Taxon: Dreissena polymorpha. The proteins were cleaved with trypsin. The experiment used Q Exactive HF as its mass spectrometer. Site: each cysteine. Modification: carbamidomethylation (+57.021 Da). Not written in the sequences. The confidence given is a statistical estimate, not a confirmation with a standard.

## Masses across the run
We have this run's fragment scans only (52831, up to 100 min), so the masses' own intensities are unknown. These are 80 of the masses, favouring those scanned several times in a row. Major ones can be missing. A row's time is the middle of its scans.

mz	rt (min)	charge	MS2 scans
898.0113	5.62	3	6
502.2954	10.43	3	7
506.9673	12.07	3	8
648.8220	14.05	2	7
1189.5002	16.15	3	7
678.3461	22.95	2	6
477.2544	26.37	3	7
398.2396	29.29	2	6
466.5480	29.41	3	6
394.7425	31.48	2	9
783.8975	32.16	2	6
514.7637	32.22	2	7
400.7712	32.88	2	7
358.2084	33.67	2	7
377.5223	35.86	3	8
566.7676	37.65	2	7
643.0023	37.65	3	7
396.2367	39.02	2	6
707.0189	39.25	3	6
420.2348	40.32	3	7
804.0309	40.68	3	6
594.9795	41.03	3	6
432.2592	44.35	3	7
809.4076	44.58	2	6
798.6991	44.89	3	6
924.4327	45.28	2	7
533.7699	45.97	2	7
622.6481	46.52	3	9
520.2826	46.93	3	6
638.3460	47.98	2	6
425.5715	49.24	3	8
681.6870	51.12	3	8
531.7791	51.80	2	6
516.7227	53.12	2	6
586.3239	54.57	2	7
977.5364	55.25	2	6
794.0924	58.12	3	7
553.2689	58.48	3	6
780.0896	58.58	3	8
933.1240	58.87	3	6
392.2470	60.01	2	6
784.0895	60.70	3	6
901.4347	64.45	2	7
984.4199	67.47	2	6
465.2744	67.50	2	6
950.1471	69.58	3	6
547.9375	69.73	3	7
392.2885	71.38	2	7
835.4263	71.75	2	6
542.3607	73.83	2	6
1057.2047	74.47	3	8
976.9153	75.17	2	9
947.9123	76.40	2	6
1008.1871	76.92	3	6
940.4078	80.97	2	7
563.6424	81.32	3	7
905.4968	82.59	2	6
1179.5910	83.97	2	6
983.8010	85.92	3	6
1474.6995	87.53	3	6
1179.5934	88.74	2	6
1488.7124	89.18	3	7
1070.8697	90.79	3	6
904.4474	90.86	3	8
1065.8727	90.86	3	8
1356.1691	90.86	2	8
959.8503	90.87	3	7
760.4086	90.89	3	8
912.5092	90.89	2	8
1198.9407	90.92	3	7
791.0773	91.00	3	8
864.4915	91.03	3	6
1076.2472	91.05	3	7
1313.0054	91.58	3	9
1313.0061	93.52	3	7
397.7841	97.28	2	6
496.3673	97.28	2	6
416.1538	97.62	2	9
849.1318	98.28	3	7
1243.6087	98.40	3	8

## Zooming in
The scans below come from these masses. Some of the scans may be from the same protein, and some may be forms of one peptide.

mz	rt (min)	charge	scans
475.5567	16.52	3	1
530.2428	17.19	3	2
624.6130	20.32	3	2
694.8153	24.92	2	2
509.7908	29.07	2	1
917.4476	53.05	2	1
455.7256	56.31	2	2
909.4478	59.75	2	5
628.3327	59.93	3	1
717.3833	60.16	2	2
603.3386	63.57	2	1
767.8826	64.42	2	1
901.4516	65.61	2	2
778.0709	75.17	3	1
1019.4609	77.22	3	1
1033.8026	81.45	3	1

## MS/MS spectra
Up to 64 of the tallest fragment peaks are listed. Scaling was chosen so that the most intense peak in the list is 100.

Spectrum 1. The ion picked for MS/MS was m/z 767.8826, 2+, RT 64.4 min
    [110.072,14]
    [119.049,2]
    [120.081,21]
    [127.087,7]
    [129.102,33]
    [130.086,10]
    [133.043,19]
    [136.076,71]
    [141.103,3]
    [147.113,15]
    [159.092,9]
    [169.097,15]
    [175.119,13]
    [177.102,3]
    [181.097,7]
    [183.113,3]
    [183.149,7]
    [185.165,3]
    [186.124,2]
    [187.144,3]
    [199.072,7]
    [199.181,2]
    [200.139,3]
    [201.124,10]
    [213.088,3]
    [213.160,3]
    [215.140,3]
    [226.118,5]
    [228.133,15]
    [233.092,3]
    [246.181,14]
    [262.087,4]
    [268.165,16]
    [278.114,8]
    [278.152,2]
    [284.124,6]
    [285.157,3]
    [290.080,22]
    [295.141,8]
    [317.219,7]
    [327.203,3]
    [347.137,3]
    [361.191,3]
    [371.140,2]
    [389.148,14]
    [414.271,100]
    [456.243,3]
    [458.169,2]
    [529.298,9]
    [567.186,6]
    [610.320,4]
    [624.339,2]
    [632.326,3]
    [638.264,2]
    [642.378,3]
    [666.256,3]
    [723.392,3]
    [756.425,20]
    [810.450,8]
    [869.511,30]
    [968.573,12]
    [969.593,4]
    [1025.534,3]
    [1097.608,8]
Ranking: {"GGYCEVINLDPAVK": "very strong, 99%"}
Peak assignments:
- 147.113: y1
- 246.181: y2
- 317.219: y3
- 414.271: y4
- 529.298: y5
- 642.378: y6
- 756.425: y7
- 869.511: y8
- 968.573: y9
- 278.114: b3
- 567.186: b5
- 666.256: b6
- 129.102: y1-H2O
- 130.086: y1-NH3
- 638.264: a6
- 141.103: internal PA-CO
- 169.097: internal PA
- 185.165: internal VI-CO
- 200.139: internal IN-CO
- 213.088: internal DP
- 213.160: internal VI
- 228.133: internal IN
- 262.087: internal CE-CO
- 268.165: internal PAV
- 284.124: internal DPA
- 290.080: internal CE
- 327.203: internal VIN
- 371.140: internal CEV-H2O
- 389.148: internal CEV
- 456.243: internal EVIN
- 133.043: immonium C(cam)
- 136.076: immonium Y

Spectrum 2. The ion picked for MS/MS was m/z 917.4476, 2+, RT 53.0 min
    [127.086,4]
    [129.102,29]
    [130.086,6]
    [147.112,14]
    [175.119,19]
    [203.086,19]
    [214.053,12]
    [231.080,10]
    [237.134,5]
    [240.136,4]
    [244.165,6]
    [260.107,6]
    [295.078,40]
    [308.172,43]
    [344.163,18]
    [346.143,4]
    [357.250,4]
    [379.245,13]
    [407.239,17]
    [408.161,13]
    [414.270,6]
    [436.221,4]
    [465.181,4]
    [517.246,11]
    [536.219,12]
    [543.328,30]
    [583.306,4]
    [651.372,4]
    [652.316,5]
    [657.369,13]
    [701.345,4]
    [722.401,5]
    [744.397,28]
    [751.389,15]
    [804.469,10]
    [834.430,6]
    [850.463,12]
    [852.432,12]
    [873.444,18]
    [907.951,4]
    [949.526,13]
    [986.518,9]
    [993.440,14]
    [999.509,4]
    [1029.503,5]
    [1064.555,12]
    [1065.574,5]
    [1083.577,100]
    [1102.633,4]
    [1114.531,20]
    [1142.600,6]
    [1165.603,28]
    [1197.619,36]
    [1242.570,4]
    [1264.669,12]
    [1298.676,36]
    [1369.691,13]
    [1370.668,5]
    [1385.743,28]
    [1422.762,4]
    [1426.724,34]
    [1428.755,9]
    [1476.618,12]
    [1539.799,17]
Ranking: {"M[+15.9949]M[+15.9949]LGATNPLESNPGTIR": "very strong, 99%"}
Peak assignments:
- 175.119: y1
- 543.328: y5
- 657.369: y6
- 744.397: y7
- 873.444: y8
- 986.518: y9
- 1083.577: y10
- 1197.619: y11
- 1298.676: y12
- 1369.691: y13
- 1426.724: y14
- 1539.799: y15
- 295.078: b2
- 408.161: b3
- 465.181: b4
- 536.219: b5
- 1065.574: y10-H2O
- 231.080: b2-CH4SO
- 344.163: b3-CH4SO

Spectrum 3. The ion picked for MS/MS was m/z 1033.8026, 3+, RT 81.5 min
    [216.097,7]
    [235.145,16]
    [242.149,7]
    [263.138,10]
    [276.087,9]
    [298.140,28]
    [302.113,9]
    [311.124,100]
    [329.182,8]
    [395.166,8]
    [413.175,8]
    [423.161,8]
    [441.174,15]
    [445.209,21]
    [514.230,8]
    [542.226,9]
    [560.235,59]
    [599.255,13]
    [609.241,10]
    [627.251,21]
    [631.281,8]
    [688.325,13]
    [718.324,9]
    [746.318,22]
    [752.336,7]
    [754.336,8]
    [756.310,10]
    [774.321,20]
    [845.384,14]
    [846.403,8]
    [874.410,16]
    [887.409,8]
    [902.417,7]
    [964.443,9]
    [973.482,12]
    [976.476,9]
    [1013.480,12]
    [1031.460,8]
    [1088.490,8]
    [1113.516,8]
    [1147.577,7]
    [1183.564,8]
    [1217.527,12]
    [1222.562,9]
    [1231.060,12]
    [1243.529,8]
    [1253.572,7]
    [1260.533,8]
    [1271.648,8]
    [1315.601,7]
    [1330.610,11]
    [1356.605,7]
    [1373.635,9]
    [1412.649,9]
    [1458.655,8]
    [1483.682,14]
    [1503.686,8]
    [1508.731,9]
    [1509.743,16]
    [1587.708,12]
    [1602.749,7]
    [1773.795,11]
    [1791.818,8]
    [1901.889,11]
Ranking: unidentified

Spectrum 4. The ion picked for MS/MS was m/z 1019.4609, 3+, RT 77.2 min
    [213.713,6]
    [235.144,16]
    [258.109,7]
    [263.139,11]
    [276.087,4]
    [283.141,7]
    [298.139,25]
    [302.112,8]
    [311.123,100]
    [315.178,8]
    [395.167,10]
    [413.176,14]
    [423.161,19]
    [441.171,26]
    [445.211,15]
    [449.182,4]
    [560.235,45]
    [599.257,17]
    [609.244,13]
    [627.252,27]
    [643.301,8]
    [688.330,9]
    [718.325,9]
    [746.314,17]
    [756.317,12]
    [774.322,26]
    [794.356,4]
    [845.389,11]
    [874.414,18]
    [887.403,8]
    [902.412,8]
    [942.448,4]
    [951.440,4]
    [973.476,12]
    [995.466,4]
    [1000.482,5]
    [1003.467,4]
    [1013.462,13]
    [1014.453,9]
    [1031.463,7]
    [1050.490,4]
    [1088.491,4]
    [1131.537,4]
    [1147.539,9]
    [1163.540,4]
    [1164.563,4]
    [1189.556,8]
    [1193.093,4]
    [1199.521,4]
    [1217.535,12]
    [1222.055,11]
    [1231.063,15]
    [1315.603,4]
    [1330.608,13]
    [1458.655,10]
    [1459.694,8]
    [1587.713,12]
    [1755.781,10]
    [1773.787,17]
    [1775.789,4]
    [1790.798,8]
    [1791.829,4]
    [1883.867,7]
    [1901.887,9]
Ranking: {"ESSHWFKEGEIQEWKPAEFDWVYE": "very strong, 99%"}
Peak assignments:
- 311.123: y2
- 1013.462: y16²⁺
- 441.171: b4
- 627.252: b5
- 774.322: b6
- 902.412: b7
- 1031.463: b8
- 1088.491: b9
- 1217.535: b10
- 1330.608: b11
- 1458.655: b12
- 1587.713: b13
- 794.356: b13²⁺
- 1773.787: b14
- 887.403: b14²⁺
- 1901.887: b15
- 951.440: b15²⁺
- 1231.063: b20²⁺
- 423.161: b4-H2O
- 609.244: b5-H2O
- 756.317: b6-H2O
- 1199.521: b10-H2O
- 1755.781: b14-H2O
- 1883.867: b15-H2O
- 942.448: b15-H2O²⁺
- 1222.055: b20-H2O²⁺
- 1315.603: b21-NH3²⁺
- 413.176: a4
- 599.257: a5
- 1003.467: a8
- 235.144: internal VY-CO
- 258.109: internal QE
- 263.139: internal VY
- 298.139: internal PAE
- 302.112: internal DW
- 445.211: internal PAEF
- 449.182: internal FDW
- 560.235: internal PAEFD
- 746.314: internal PAEFDW

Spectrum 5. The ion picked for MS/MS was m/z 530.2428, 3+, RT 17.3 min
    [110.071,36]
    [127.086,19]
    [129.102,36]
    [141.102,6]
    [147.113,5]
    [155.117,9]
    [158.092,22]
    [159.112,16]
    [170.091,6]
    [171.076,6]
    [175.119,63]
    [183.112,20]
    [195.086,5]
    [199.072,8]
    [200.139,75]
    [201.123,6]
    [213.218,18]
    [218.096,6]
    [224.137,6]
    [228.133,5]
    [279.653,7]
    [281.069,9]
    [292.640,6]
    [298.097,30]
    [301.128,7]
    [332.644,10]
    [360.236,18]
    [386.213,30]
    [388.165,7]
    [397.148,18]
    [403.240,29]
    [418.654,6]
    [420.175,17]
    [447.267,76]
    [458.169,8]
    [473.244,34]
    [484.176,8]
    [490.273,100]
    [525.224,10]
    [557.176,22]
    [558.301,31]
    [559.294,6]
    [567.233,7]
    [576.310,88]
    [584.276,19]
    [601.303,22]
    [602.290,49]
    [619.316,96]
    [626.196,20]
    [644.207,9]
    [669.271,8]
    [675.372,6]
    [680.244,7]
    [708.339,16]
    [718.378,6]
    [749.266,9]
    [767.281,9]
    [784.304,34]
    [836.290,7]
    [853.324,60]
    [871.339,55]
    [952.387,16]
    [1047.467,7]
Ranking: {"NICHGSDSVESGK[+43.0058]R": "strong, 90%"}
Peak assignments:
- 175.119: y1
- 403.240: y3
- 490.273: y4
- 619.316: y5
- 718.378: y6
- 228.133: b2
- 388.165: b3
- 525.224: b4
- 669.271: b6
- 784.304: b7
- 871.339: b8
- 158.092: y1-NH3
- 386.213: y3-NH3
- 473.244: y4-NH3
- 601.303: y5-H2O
- 602.290: y5-NH3
- 1047.467: y10-NH3
- 767.281: b7-NH3
- 853.324: b8-H2O
- 952.387: b9-H2O
- 200.139: a2
- 195.086: internal HG
- 298.097: internal CH
- 397.148: internal HGSD
- 110.071: immonium H

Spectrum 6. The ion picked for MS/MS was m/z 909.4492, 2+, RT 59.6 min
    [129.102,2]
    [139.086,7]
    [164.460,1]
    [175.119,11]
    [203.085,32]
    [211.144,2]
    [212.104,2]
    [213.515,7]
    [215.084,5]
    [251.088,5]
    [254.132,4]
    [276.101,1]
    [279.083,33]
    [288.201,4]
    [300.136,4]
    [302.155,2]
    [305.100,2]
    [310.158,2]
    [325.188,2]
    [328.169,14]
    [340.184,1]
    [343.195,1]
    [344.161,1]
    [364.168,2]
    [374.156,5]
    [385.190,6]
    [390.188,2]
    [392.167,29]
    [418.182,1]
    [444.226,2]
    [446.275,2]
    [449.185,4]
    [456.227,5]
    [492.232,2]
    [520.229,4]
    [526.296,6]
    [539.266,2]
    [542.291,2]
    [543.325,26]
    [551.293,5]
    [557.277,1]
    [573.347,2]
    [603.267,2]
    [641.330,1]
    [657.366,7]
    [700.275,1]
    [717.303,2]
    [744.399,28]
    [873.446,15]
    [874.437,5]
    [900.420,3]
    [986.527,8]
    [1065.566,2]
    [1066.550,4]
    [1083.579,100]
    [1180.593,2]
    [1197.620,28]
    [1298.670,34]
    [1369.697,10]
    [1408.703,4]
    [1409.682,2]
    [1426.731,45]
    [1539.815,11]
Compared with scan 2, this peptide measures about 16.00 Da lighter. Shared peaks include scan 2's y8, y9, y10, y11, y12, y13, y14 and y15. Shifted by that mass: scan 2's b2 to 279.083, b3 to 392.167, b4 to 449.185, b5 to 520.229.
Ranking: {"M[+15.9949]MLGATNPLESNPGTIR": "weak, 55%", "MM[+15.9949]LGATNPLESNPGTIR": "weak, 45%"}
Positional isomers that this scan does not fully resolve.
Peak assignments, assuming the first:
- 175.119: y1
- 288.201: y2
- 446.275: y4
- 543.325: y5
- 657.366: y6
- 744.399: y7
- 873.446: y8
- 986.527: y9
- 1083.579: y10
- 542.291: y10²⁺
- 1197.620: y11
- 1298.670: y12
- 1369.697: y13
- 1426.731: y14
- 1539.815: y15
- 279.083: b2
- 392.167: b3
- 449.185: b4
- 520.229: b5
- 526.296: y5-NH3
- 1065.566: y10-H2O
- 1066.550: y10-NH3
- 1180.593: y11-NH3
- 641.330: y12-NH3²⁺
- 1408.703: y14-H2O
- 215.084: b2-CH4SO
- 328.169: b3-CH4SO
- 374.156: b3-H2O
- 385.190: b4-CH4SO
- 456.227: b5-CH4SO
- 557.277: b6-CH4SO
- 603.267: b6-H2O
- 717.303: b7-H2O
- 251.088: a2
- 364.168: a3
- 492.232: a5
- 211.144: internal PL
- 212.104: internal NP
- 302.155: internal MLG
- 325.188: internal NPL
- 340.184: internal PLE
- 343.195: internal LGAT

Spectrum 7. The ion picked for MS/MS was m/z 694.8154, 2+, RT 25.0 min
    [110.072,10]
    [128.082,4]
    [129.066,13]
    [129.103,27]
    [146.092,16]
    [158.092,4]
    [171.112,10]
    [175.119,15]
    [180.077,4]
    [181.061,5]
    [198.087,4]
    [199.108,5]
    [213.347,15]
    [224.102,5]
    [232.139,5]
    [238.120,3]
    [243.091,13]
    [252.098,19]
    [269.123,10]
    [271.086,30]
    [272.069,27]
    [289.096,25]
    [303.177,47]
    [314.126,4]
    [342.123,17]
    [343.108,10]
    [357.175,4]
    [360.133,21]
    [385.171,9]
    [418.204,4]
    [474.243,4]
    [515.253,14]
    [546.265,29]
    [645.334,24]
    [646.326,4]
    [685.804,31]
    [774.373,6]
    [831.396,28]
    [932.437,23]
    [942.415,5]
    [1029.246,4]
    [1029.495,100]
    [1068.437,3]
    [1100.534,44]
Ranking: {"QCAPTGEVGADAGR": "very strong, 99%"}
Peak assignments:
- 175.119: y1
- 232.139: y2
- 303.177: y3
- 418.204: y4
- 546.265: y6
- 645.334: y7
- 774.373: y8
- 831.396: y9
- 932.437: y10
- 1029.495: y11
- 515.253: y11²⁺
- 1100.534: y12
- 289.096: b2
- 360.133: b3
- 158.092: y1-NH3
- 271.086: b2-H2O
- 272.069: b2-NH3
- 342.123: b3-H2O
- 343.108: b3-NH3
- 1068.437: b11-H2O
- 685.804: prec-H2O²⁺
- 129.066: internal GA
- 171.112: internal PT-CO
- 199.108: internal PT
- 357.175: internal EVGA
- 385.171: internal PTGE

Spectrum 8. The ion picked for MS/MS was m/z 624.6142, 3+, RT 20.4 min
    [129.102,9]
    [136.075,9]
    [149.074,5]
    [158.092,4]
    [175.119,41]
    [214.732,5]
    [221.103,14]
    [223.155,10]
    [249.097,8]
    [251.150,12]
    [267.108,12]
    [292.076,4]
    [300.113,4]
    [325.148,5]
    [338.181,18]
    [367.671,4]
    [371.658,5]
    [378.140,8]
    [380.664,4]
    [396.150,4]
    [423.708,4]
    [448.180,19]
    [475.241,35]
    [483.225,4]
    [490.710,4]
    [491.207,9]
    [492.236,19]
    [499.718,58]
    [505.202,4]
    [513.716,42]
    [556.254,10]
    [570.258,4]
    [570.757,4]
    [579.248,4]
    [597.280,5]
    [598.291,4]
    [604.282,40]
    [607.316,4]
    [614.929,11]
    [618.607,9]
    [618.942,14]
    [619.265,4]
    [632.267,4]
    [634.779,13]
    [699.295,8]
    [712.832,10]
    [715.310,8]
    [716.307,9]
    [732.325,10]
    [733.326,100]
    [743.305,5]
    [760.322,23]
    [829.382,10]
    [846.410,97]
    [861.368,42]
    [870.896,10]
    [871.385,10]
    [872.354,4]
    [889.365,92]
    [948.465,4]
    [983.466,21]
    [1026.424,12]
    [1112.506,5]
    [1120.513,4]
Ranking: {"MCRPSQEHLEEHYR": "very strong, 99%"}
Peak assignments:
- 175.119: y1
- 338.181: y2
- 475.241: y3
- 604.282: y4
- 733.326: y5
- 846.410: y6
- 423.708: y6²⁺
- 983.466: y7
- 492.236: y7²⁺
- 1112.506: y8
- 712.832: y11²⁺
- 870.896: y13²⁺
- 292.076: b2
- 448.180: b3
- 632.267: b5
- 760.322: b6
- 380.664: b6²⁺
- 889.365: b7
- 1026.424: b8
- 513.716: b8²⁺
- 570.258: b9²⁺
- 634.779: b10²⁺
- 699.295: b11²⁺
- 158.092: y1-NH3
- 715.310: y5-H2O
- 829.382: y6-NH3
- 371.658: b6-H2O²⁺
- 505.202: b8-NH3²⁺
- 732.325: a6
- 861.368: a7
- 618.607: prec-H2O³⁺
- 618.942: prec-NH3³⁺
- 223.155: internal HL-CO
- 249.097: internal EH-H2O
- 251.150: internal HL
- 267.108: internal EH
- 378.140: internal EEH-H2O
- 396.150: internal EEH
- 579.248: internal PSQEH
- 136.075: immonium Y
- 570.757: b9²⁺ iso1

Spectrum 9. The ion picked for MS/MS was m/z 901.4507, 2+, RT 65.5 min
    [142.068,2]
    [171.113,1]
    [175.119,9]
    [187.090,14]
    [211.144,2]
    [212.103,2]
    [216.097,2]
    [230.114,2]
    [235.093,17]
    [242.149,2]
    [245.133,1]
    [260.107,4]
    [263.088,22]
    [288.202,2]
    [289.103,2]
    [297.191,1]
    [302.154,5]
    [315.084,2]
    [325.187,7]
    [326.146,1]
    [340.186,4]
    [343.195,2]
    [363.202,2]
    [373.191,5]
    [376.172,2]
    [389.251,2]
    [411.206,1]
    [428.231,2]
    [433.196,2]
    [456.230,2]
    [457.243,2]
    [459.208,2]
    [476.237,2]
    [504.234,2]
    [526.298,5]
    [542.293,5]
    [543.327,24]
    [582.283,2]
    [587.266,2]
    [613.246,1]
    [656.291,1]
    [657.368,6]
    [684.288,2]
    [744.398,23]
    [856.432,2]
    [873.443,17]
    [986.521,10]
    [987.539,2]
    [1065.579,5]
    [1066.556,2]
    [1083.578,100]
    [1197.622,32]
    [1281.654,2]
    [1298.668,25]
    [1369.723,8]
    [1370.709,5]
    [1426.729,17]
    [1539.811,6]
Compared with scan 2, the neutral mass is about 31.99 Da lighter. Recurring here: that scan's y7, y8, y9, y10, y11, y12, y14 and y15. Moved by the same mass: that scan's b2 to 263.088, b3 to 376.172, b4 to 433.196, b5 to 504.234.
Ranking: {"MMLGATNPLESNPGTIR": "very strong, 99%"}
Peak assignments:
- 175.119: y1
- 288.202: y2
- 389.251: y3
- 543.327: y5
- 657.368: y6
- 744.398: y7
- 873.443: y8
- 986.521: y9
- 1083.578: y10
- 542.293: y10²⁺
- 1197.622: y11
- 1298.668: y12
- 1426.729: y14
- 1539.811: y15
- 263.088: b2
- 376.172: b3
- 433.196: b4
- 504.234: b5
- 526.298: y5-NH3
- 1065.579: y10-H2O
- 1066.556: y10-NH3
- 1281.654: y12-NH3
- 587.266: b6-H2O
- 235.093: a2
- 476.237: a5
- 171.113: internal LG
- 211.144: internal PL
- 212.103: internal NP
- 216.097: internal TN
- 230.114: internal GAT
- 242.149: internal LGA
- 245.133: internal ML
- 302.154: internal MLG
- 325.187: internal NPL
- 340.186: internal PLE
- 343.195: internal LGAT
- 373.191: internal MLGA

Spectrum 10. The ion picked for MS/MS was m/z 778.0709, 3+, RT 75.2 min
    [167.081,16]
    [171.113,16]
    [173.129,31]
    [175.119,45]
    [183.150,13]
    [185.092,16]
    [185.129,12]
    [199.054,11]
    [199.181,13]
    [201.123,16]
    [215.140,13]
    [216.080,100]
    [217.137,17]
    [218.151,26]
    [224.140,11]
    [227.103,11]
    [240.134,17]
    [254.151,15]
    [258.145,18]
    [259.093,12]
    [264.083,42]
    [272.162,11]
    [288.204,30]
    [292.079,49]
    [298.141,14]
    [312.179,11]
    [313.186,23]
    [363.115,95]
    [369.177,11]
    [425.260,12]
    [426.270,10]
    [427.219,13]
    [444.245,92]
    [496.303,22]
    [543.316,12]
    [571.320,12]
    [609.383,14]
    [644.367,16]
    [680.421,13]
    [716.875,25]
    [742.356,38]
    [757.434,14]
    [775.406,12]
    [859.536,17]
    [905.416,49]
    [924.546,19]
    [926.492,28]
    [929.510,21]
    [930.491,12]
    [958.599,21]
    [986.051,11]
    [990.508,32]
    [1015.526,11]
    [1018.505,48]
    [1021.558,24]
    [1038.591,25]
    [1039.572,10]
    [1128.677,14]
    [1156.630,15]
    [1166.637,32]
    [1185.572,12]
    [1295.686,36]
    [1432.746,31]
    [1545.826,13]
Ranking: {"MLPREDYIPSIEELTVPEAK via the M+2 peak": "strong, 90%"}
Peak assignments:
- 218.151: y2
- 444.245: y4
- 543.316: y5
- 272.162: y5²⁺
- 644.367: y6
- 757.434: y7
- 1015.526: y9
- 742.356: b6
- 905.416: b7
- 1018.505: b8
- 201.123: y2-NH3
- 427.219: y4-NH3
- 1295.686: y12-NH3
- 1185.572: b10-NH3
- 217.137: a2
- 990.508: a8
- 298.141: internal PEA

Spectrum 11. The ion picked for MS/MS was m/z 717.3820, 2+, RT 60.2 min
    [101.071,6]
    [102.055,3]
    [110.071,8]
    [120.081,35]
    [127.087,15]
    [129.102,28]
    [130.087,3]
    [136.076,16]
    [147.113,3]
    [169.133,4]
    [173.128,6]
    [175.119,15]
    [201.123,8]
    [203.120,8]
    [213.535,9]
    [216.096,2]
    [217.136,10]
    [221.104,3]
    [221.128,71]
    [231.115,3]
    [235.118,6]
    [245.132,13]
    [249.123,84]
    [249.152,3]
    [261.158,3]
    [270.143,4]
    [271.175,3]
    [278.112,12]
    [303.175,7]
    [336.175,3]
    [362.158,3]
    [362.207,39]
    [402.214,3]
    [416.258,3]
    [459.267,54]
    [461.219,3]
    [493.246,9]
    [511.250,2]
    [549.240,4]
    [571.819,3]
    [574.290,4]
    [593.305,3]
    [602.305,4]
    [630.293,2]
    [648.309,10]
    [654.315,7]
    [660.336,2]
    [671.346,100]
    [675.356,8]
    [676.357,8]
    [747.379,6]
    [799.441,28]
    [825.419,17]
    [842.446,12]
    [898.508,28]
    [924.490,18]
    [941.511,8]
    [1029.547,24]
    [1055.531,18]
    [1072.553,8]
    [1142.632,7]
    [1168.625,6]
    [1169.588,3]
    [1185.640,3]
Ranking: {"TFIMVK[+43.0058]PDGVQR": "strong, 90%"}
Peak assignments:
- 175.119: y1
- 303.175: y2
- 459.267: y4
- 574.290: y5
- 671.346: y6
- 336.175: y6²⁺
- 842.446: y7
- 941.511: y8
- 1072.553: y9
- 1185.640: y10
- 249.123: b2
- 362.207: b3
- 493.246: b4
- 654.315: y6-NH3
- 825.419: y7-NH3
- 924.490: y8-NH3
- 1055.531: y9-NH3
- 231.115: b2-H2O
- 221.128: a2
- 217.136: internal IM-CO
- 245.132: internal IM
- 261.158: internal FI
- 271.175: internal VK[+43.0058]
- 402.214: internal MVK[+43.0058]
- 101.071: immonium Q
- 120.081: immonium F

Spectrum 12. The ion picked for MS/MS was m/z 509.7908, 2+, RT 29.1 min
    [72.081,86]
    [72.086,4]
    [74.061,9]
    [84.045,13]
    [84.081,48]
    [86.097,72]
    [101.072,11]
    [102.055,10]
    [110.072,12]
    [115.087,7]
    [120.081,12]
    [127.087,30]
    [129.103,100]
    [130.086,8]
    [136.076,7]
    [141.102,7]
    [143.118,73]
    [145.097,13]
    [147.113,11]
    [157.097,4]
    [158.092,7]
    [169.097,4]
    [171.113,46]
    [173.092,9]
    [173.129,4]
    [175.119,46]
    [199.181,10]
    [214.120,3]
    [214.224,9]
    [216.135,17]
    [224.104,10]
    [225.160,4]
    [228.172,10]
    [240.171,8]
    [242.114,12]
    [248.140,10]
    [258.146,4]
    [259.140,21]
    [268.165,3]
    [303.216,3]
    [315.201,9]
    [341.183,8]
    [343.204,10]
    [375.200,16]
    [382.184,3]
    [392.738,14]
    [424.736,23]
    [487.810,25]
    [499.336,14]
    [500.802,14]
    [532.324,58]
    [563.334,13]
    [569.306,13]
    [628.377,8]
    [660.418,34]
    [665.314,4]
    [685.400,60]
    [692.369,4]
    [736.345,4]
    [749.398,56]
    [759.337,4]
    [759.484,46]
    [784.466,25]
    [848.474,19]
Ranking: {"GLVGEIM[+15.9949]KR": "very strong, 99%"}
Peak assignments:
- 175.119: y1
- 303.216: y2
- 563.334: y4
- 749.398: y6
- 375.200: y6²⁺
- 848.474: y7
- 424.736: y7²⁺
- 171.113: b2
- 158.092: y1-NH3
- 499.336: y4-CH4SO
- 628.377: y5-CH4SO
- 685.400: y6-CH4SO
- 343.204: y6-CH4SO²⁺
- 784.466: y7-CH4SO
- 392.738: y7-CH4SO²⁺
- 143.118: a2
- 72.081: immonium V
- 84.045: immonium E-H2O
- 84.081: immonium K-NH3
- 86.097: immonium L/I
- 102.055: immonium E

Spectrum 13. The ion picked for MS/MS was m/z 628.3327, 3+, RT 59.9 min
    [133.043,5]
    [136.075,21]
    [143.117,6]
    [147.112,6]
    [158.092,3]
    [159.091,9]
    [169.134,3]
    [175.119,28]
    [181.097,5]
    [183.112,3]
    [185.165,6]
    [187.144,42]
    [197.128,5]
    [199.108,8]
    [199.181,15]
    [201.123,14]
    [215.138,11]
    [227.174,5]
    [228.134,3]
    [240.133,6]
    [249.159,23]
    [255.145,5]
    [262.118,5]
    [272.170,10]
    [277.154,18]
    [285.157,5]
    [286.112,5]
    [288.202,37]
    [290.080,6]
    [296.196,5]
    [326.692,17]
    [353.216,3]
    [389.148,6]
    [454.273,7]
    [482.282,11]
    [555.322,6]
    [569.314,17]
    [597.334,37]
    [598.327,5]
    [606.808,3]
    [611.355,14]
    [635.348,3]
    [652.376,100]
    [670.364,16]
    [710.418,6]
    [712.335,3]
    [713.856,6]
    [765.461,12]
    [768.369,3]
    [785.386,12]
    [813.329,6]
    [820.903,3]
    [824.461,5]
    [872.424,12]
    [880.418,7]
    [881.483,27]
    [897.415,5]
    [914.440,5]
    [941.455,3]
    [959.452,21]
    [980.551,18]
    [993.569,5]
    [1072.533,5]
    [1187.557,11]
Ranking: {"LEEACRLKALEGSHLR via the M+1 peak": "very weak, 20%", "SLPRDDTGQNLPGPFIR": "very weak, 5%"}
More than one sequence is compatible with the scan.
Peak assignments, assuming the first:
- 175.119: y1
- 288.202: y2
- 569.314: y5
- 285.157: y5²⁺
- 872.424: b7
- 158.092: y1-NH3
- 215.138: a2
- 133.043: immonium C(cam)

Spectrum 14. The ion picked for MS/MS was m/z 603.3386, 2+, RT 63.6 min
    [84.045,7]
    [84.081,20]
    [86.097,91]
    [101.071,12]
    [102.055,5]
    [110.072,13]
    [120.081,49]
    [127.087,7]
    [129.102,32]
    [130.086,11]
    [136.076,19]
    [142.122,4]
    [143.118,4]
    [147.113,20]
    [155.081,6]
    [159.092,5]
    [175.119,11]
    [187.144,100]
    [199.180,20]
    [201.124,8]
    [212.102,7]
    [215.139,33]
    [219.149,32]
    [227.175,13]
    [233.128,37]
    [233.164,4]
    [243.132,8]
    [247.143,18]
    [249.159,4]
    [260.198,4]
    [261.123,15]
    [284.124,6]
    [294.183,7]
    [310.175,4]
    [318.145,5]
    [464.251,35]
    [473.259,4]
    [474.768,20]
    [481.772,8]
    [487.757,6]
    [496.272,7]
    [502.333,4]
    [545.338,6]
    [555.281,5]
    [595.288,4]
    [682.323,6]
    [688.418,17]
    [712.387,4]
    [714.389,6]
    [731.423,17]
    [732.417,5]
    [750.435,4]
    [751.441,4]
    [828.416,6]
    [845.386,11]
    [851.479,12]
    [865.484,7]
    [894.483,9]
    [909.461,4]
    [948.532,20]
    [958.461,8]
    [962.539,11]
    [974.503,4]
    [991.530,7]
Ranking: not identified

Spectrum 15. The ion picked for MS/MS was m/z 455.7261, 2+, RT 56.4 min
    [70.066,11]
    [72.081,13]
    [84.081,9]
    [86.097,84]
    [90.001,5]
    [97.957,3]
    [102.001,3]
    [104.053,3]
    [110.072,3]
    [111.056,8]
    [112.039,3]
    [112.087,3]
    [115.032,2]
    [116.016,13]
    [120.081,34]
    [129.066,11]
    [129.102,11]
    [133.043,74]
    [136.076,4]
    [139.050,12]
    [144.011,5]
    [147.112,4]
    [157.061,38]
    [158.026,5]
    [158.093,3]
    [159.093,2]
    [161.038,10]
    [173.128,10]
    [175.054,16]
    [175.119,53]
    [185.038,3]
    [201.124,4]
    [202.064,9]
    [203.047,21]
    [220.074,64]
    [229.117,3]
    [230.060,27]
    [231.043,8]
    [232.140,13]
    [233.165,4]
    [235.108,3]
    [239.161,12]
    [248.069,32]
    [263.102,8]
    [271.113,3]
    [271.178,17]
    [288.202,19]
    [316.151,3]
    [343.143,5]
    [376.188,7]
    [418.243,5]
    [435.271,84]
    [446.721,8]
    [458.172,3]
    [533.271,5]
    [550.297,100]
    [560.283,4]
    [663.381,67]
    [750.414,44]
Ranking: {"CSIDFLR": "very strong, 99%"}
Peak assignments:
- 175.119: y1
- 288.202: y2
- 435.271: y3
- 550.297: y4
- 663.381: y5
- 750.414: y6
- 248.069: b2
- 158.093: y1-NH3
- 271.178: y2-NH3
- 418.243: y3-NH3
- 533.271: y4-NH3
- 230.060: b2-H2O
- 343.143: b3-H2O
- 458.172: b4-H2O
- 133.043: a1
- 220.074: a2
- 446.721: prec-H2O²⁺
- 173.128: internal SI-CO
- 201.124: internal SI
- 229.117: internal ID
- 235.108: internal DF-CO
- 263.102: internal DF
- 316.151: internal SID
- 376.188: internal IDF
- 86.097: immonium L/I
- 112.087: immonium R-NH3
- 120.081: immonium F

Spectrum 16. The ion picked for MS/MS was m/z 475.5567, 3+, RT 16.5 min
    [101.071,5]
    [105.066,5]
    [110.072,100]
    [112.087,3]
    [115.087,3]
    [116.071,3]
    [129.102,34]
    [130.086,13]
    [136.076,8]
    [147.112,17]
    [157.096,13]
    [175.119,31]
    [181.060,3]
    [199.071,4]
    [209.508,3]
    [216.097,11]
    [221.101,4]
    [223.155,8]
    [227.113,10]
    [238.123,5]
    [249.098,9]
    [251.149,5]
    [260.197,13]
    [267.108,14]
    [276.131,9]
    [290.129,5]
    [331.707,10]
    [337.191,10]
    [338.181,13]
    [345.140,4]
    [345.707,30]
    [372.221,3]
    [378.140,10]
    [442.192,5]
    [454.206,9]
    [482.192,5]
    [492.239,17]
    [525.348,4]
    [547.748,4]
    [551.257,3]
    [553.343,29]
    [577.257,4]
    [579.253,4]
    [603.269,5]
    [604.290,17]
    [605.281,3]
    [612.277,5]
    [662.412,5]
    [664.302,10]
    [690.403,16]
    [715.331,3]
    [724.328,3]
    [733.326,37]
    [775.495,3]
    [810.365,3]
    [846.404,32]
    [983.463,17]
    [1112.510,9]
Compared with scan 8, this peptide measures about 447.17 Da lighter. Shared peaks include scan 8's y1, y2, y4, y5, y6, y7, y7²⁺ and y8. Shifted by that mass, divided by the ion's charge: scan 8's b7 to 442.192 (b4 here), b8 to 579.253 (b5 here), b8²⁺ to 290.129 (b5²⁺ here).
Ranking: {"PSQEHLEEHYR": "very strong, 99%"}
Peak assignments:
- 175.119: y1
- 338.181: y2
- 238.123: y3²⁺
- 604.290: y4
- 733.326: y5
- 846.404: y6
- 983.463: y7
- 492.239: y7²⁺
- 1112.510: y8
- 664.302: y10²⁺
- 442.192: b4
- 579.253: b5
- 290.129: b5²⁺
- 547.748: y8-H2O²⁺
- 612.277: y9-NH3²⁺
- 157.096: a2
- 551.257: a5
- 216.097: internal SQ
- 223.155: internal HL-CO
- 249.098: internal EH-H2O
- 251.149: internal HL
- 267.108: internal EH
- 345.140: internal SQE
- 101.071: immonium Q
- 110.072: immonium H
- 112.087: immonium R-NH3
- 136.076: immonium Y

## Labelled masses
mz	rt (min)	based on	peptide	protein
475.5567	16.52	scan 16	PSQEHLEEHYR	Nucleoside diphosphate kinase (A0A9D4KPC5)
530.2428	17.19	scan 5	NICHGSDSVESGK[+43.0058]R	Nucleoside diphosphate kinase (A0A9D4KPC5)
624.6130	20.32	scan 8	MCRPSQEHLEEHYR	Nucleoside diphosphate kinase (A0A9D4KPC5)
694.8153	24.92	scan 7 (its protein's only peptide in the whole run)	QCAPTGEVGADAGR	Protein sleepless (A0A9D4RG63) (rests on one peptide)
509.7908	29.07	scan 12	GLVGEIM[+15.9949]KR	Nucleoside diphosphate kinase (A0A9D4KPC5)
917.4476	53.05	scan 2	M[+15.9949]M[+15.9949]LGATNPLESNPGTIR	Nucleoside diphosphate kinase (A0A9D4KPC5)
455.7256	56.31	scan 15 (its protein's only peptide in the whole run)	CSIDFLR	NADH dehydrogenase [ubiquinone] 1 alpha subcomplex subunit 8 (A0A9D4BLN6) (rests on one peptide)
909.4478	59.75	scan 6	M[+15.9949]MLGATNPLESNPGTIR (site uncertain)	Nucleoside diphosphate kinase (A0A9D4KPC5)
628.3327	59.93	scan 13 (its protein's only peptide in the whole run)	LEEACRLKALEGSHLR via the M+1 peak (only a guess)	Poly [ADP-ribose] polymerase (A0A9D4N2A7), if the peptide is right (rests on one peptide)
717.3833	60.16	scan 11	TFIMVK[+43.0058]PDGVQR	Nucleoside diphosphate kinase (A0A9D4KPC5)
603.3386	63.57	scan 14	unknown	-
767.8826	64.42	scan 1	GGYCEVINLDPAVK	alanine transaminase (A0A9D4R0U8)
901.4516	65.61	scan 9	MMLGATNPLESNPGTIR	Nucleoside diphosphate kinase (A0A9D4KPC5)
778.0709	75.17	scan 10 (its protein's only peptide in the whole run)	MLPREDYIPSIEELTVPEAK via the M+2 peak	NADH dehydrogenase [ubiquinone] 1 alpha subcomplex subunit 8 (A0A9D4BLN6) (rests on one peptide)
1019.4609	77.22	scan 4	ESSHWFKEGEIQEWKPAEFDWVYE	Nucleoside diphosphate kinase (A0A9D4KPC5)
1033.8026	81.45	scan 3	unknown	-

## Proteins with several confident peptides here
- Scans 2, 4, 5, 6, 8, 9, 11, 12 and 16: 7 peptides of Nucleoside diphosphate kinase (DPMN_116739, A0A9D4KPC5). These scans cover residues 9-29, 42-55, 91-107 and 117-154 of its 154 residues.
- Scans 10 and 15: 2 peptides of NADH dehydrogenase [ubiquinone] 1 alpha subcomplex subunit 8 (DPMN_075601, A0A9D4BLN6). These scans cover residues 1-20 and 67-73 of its 169 residues.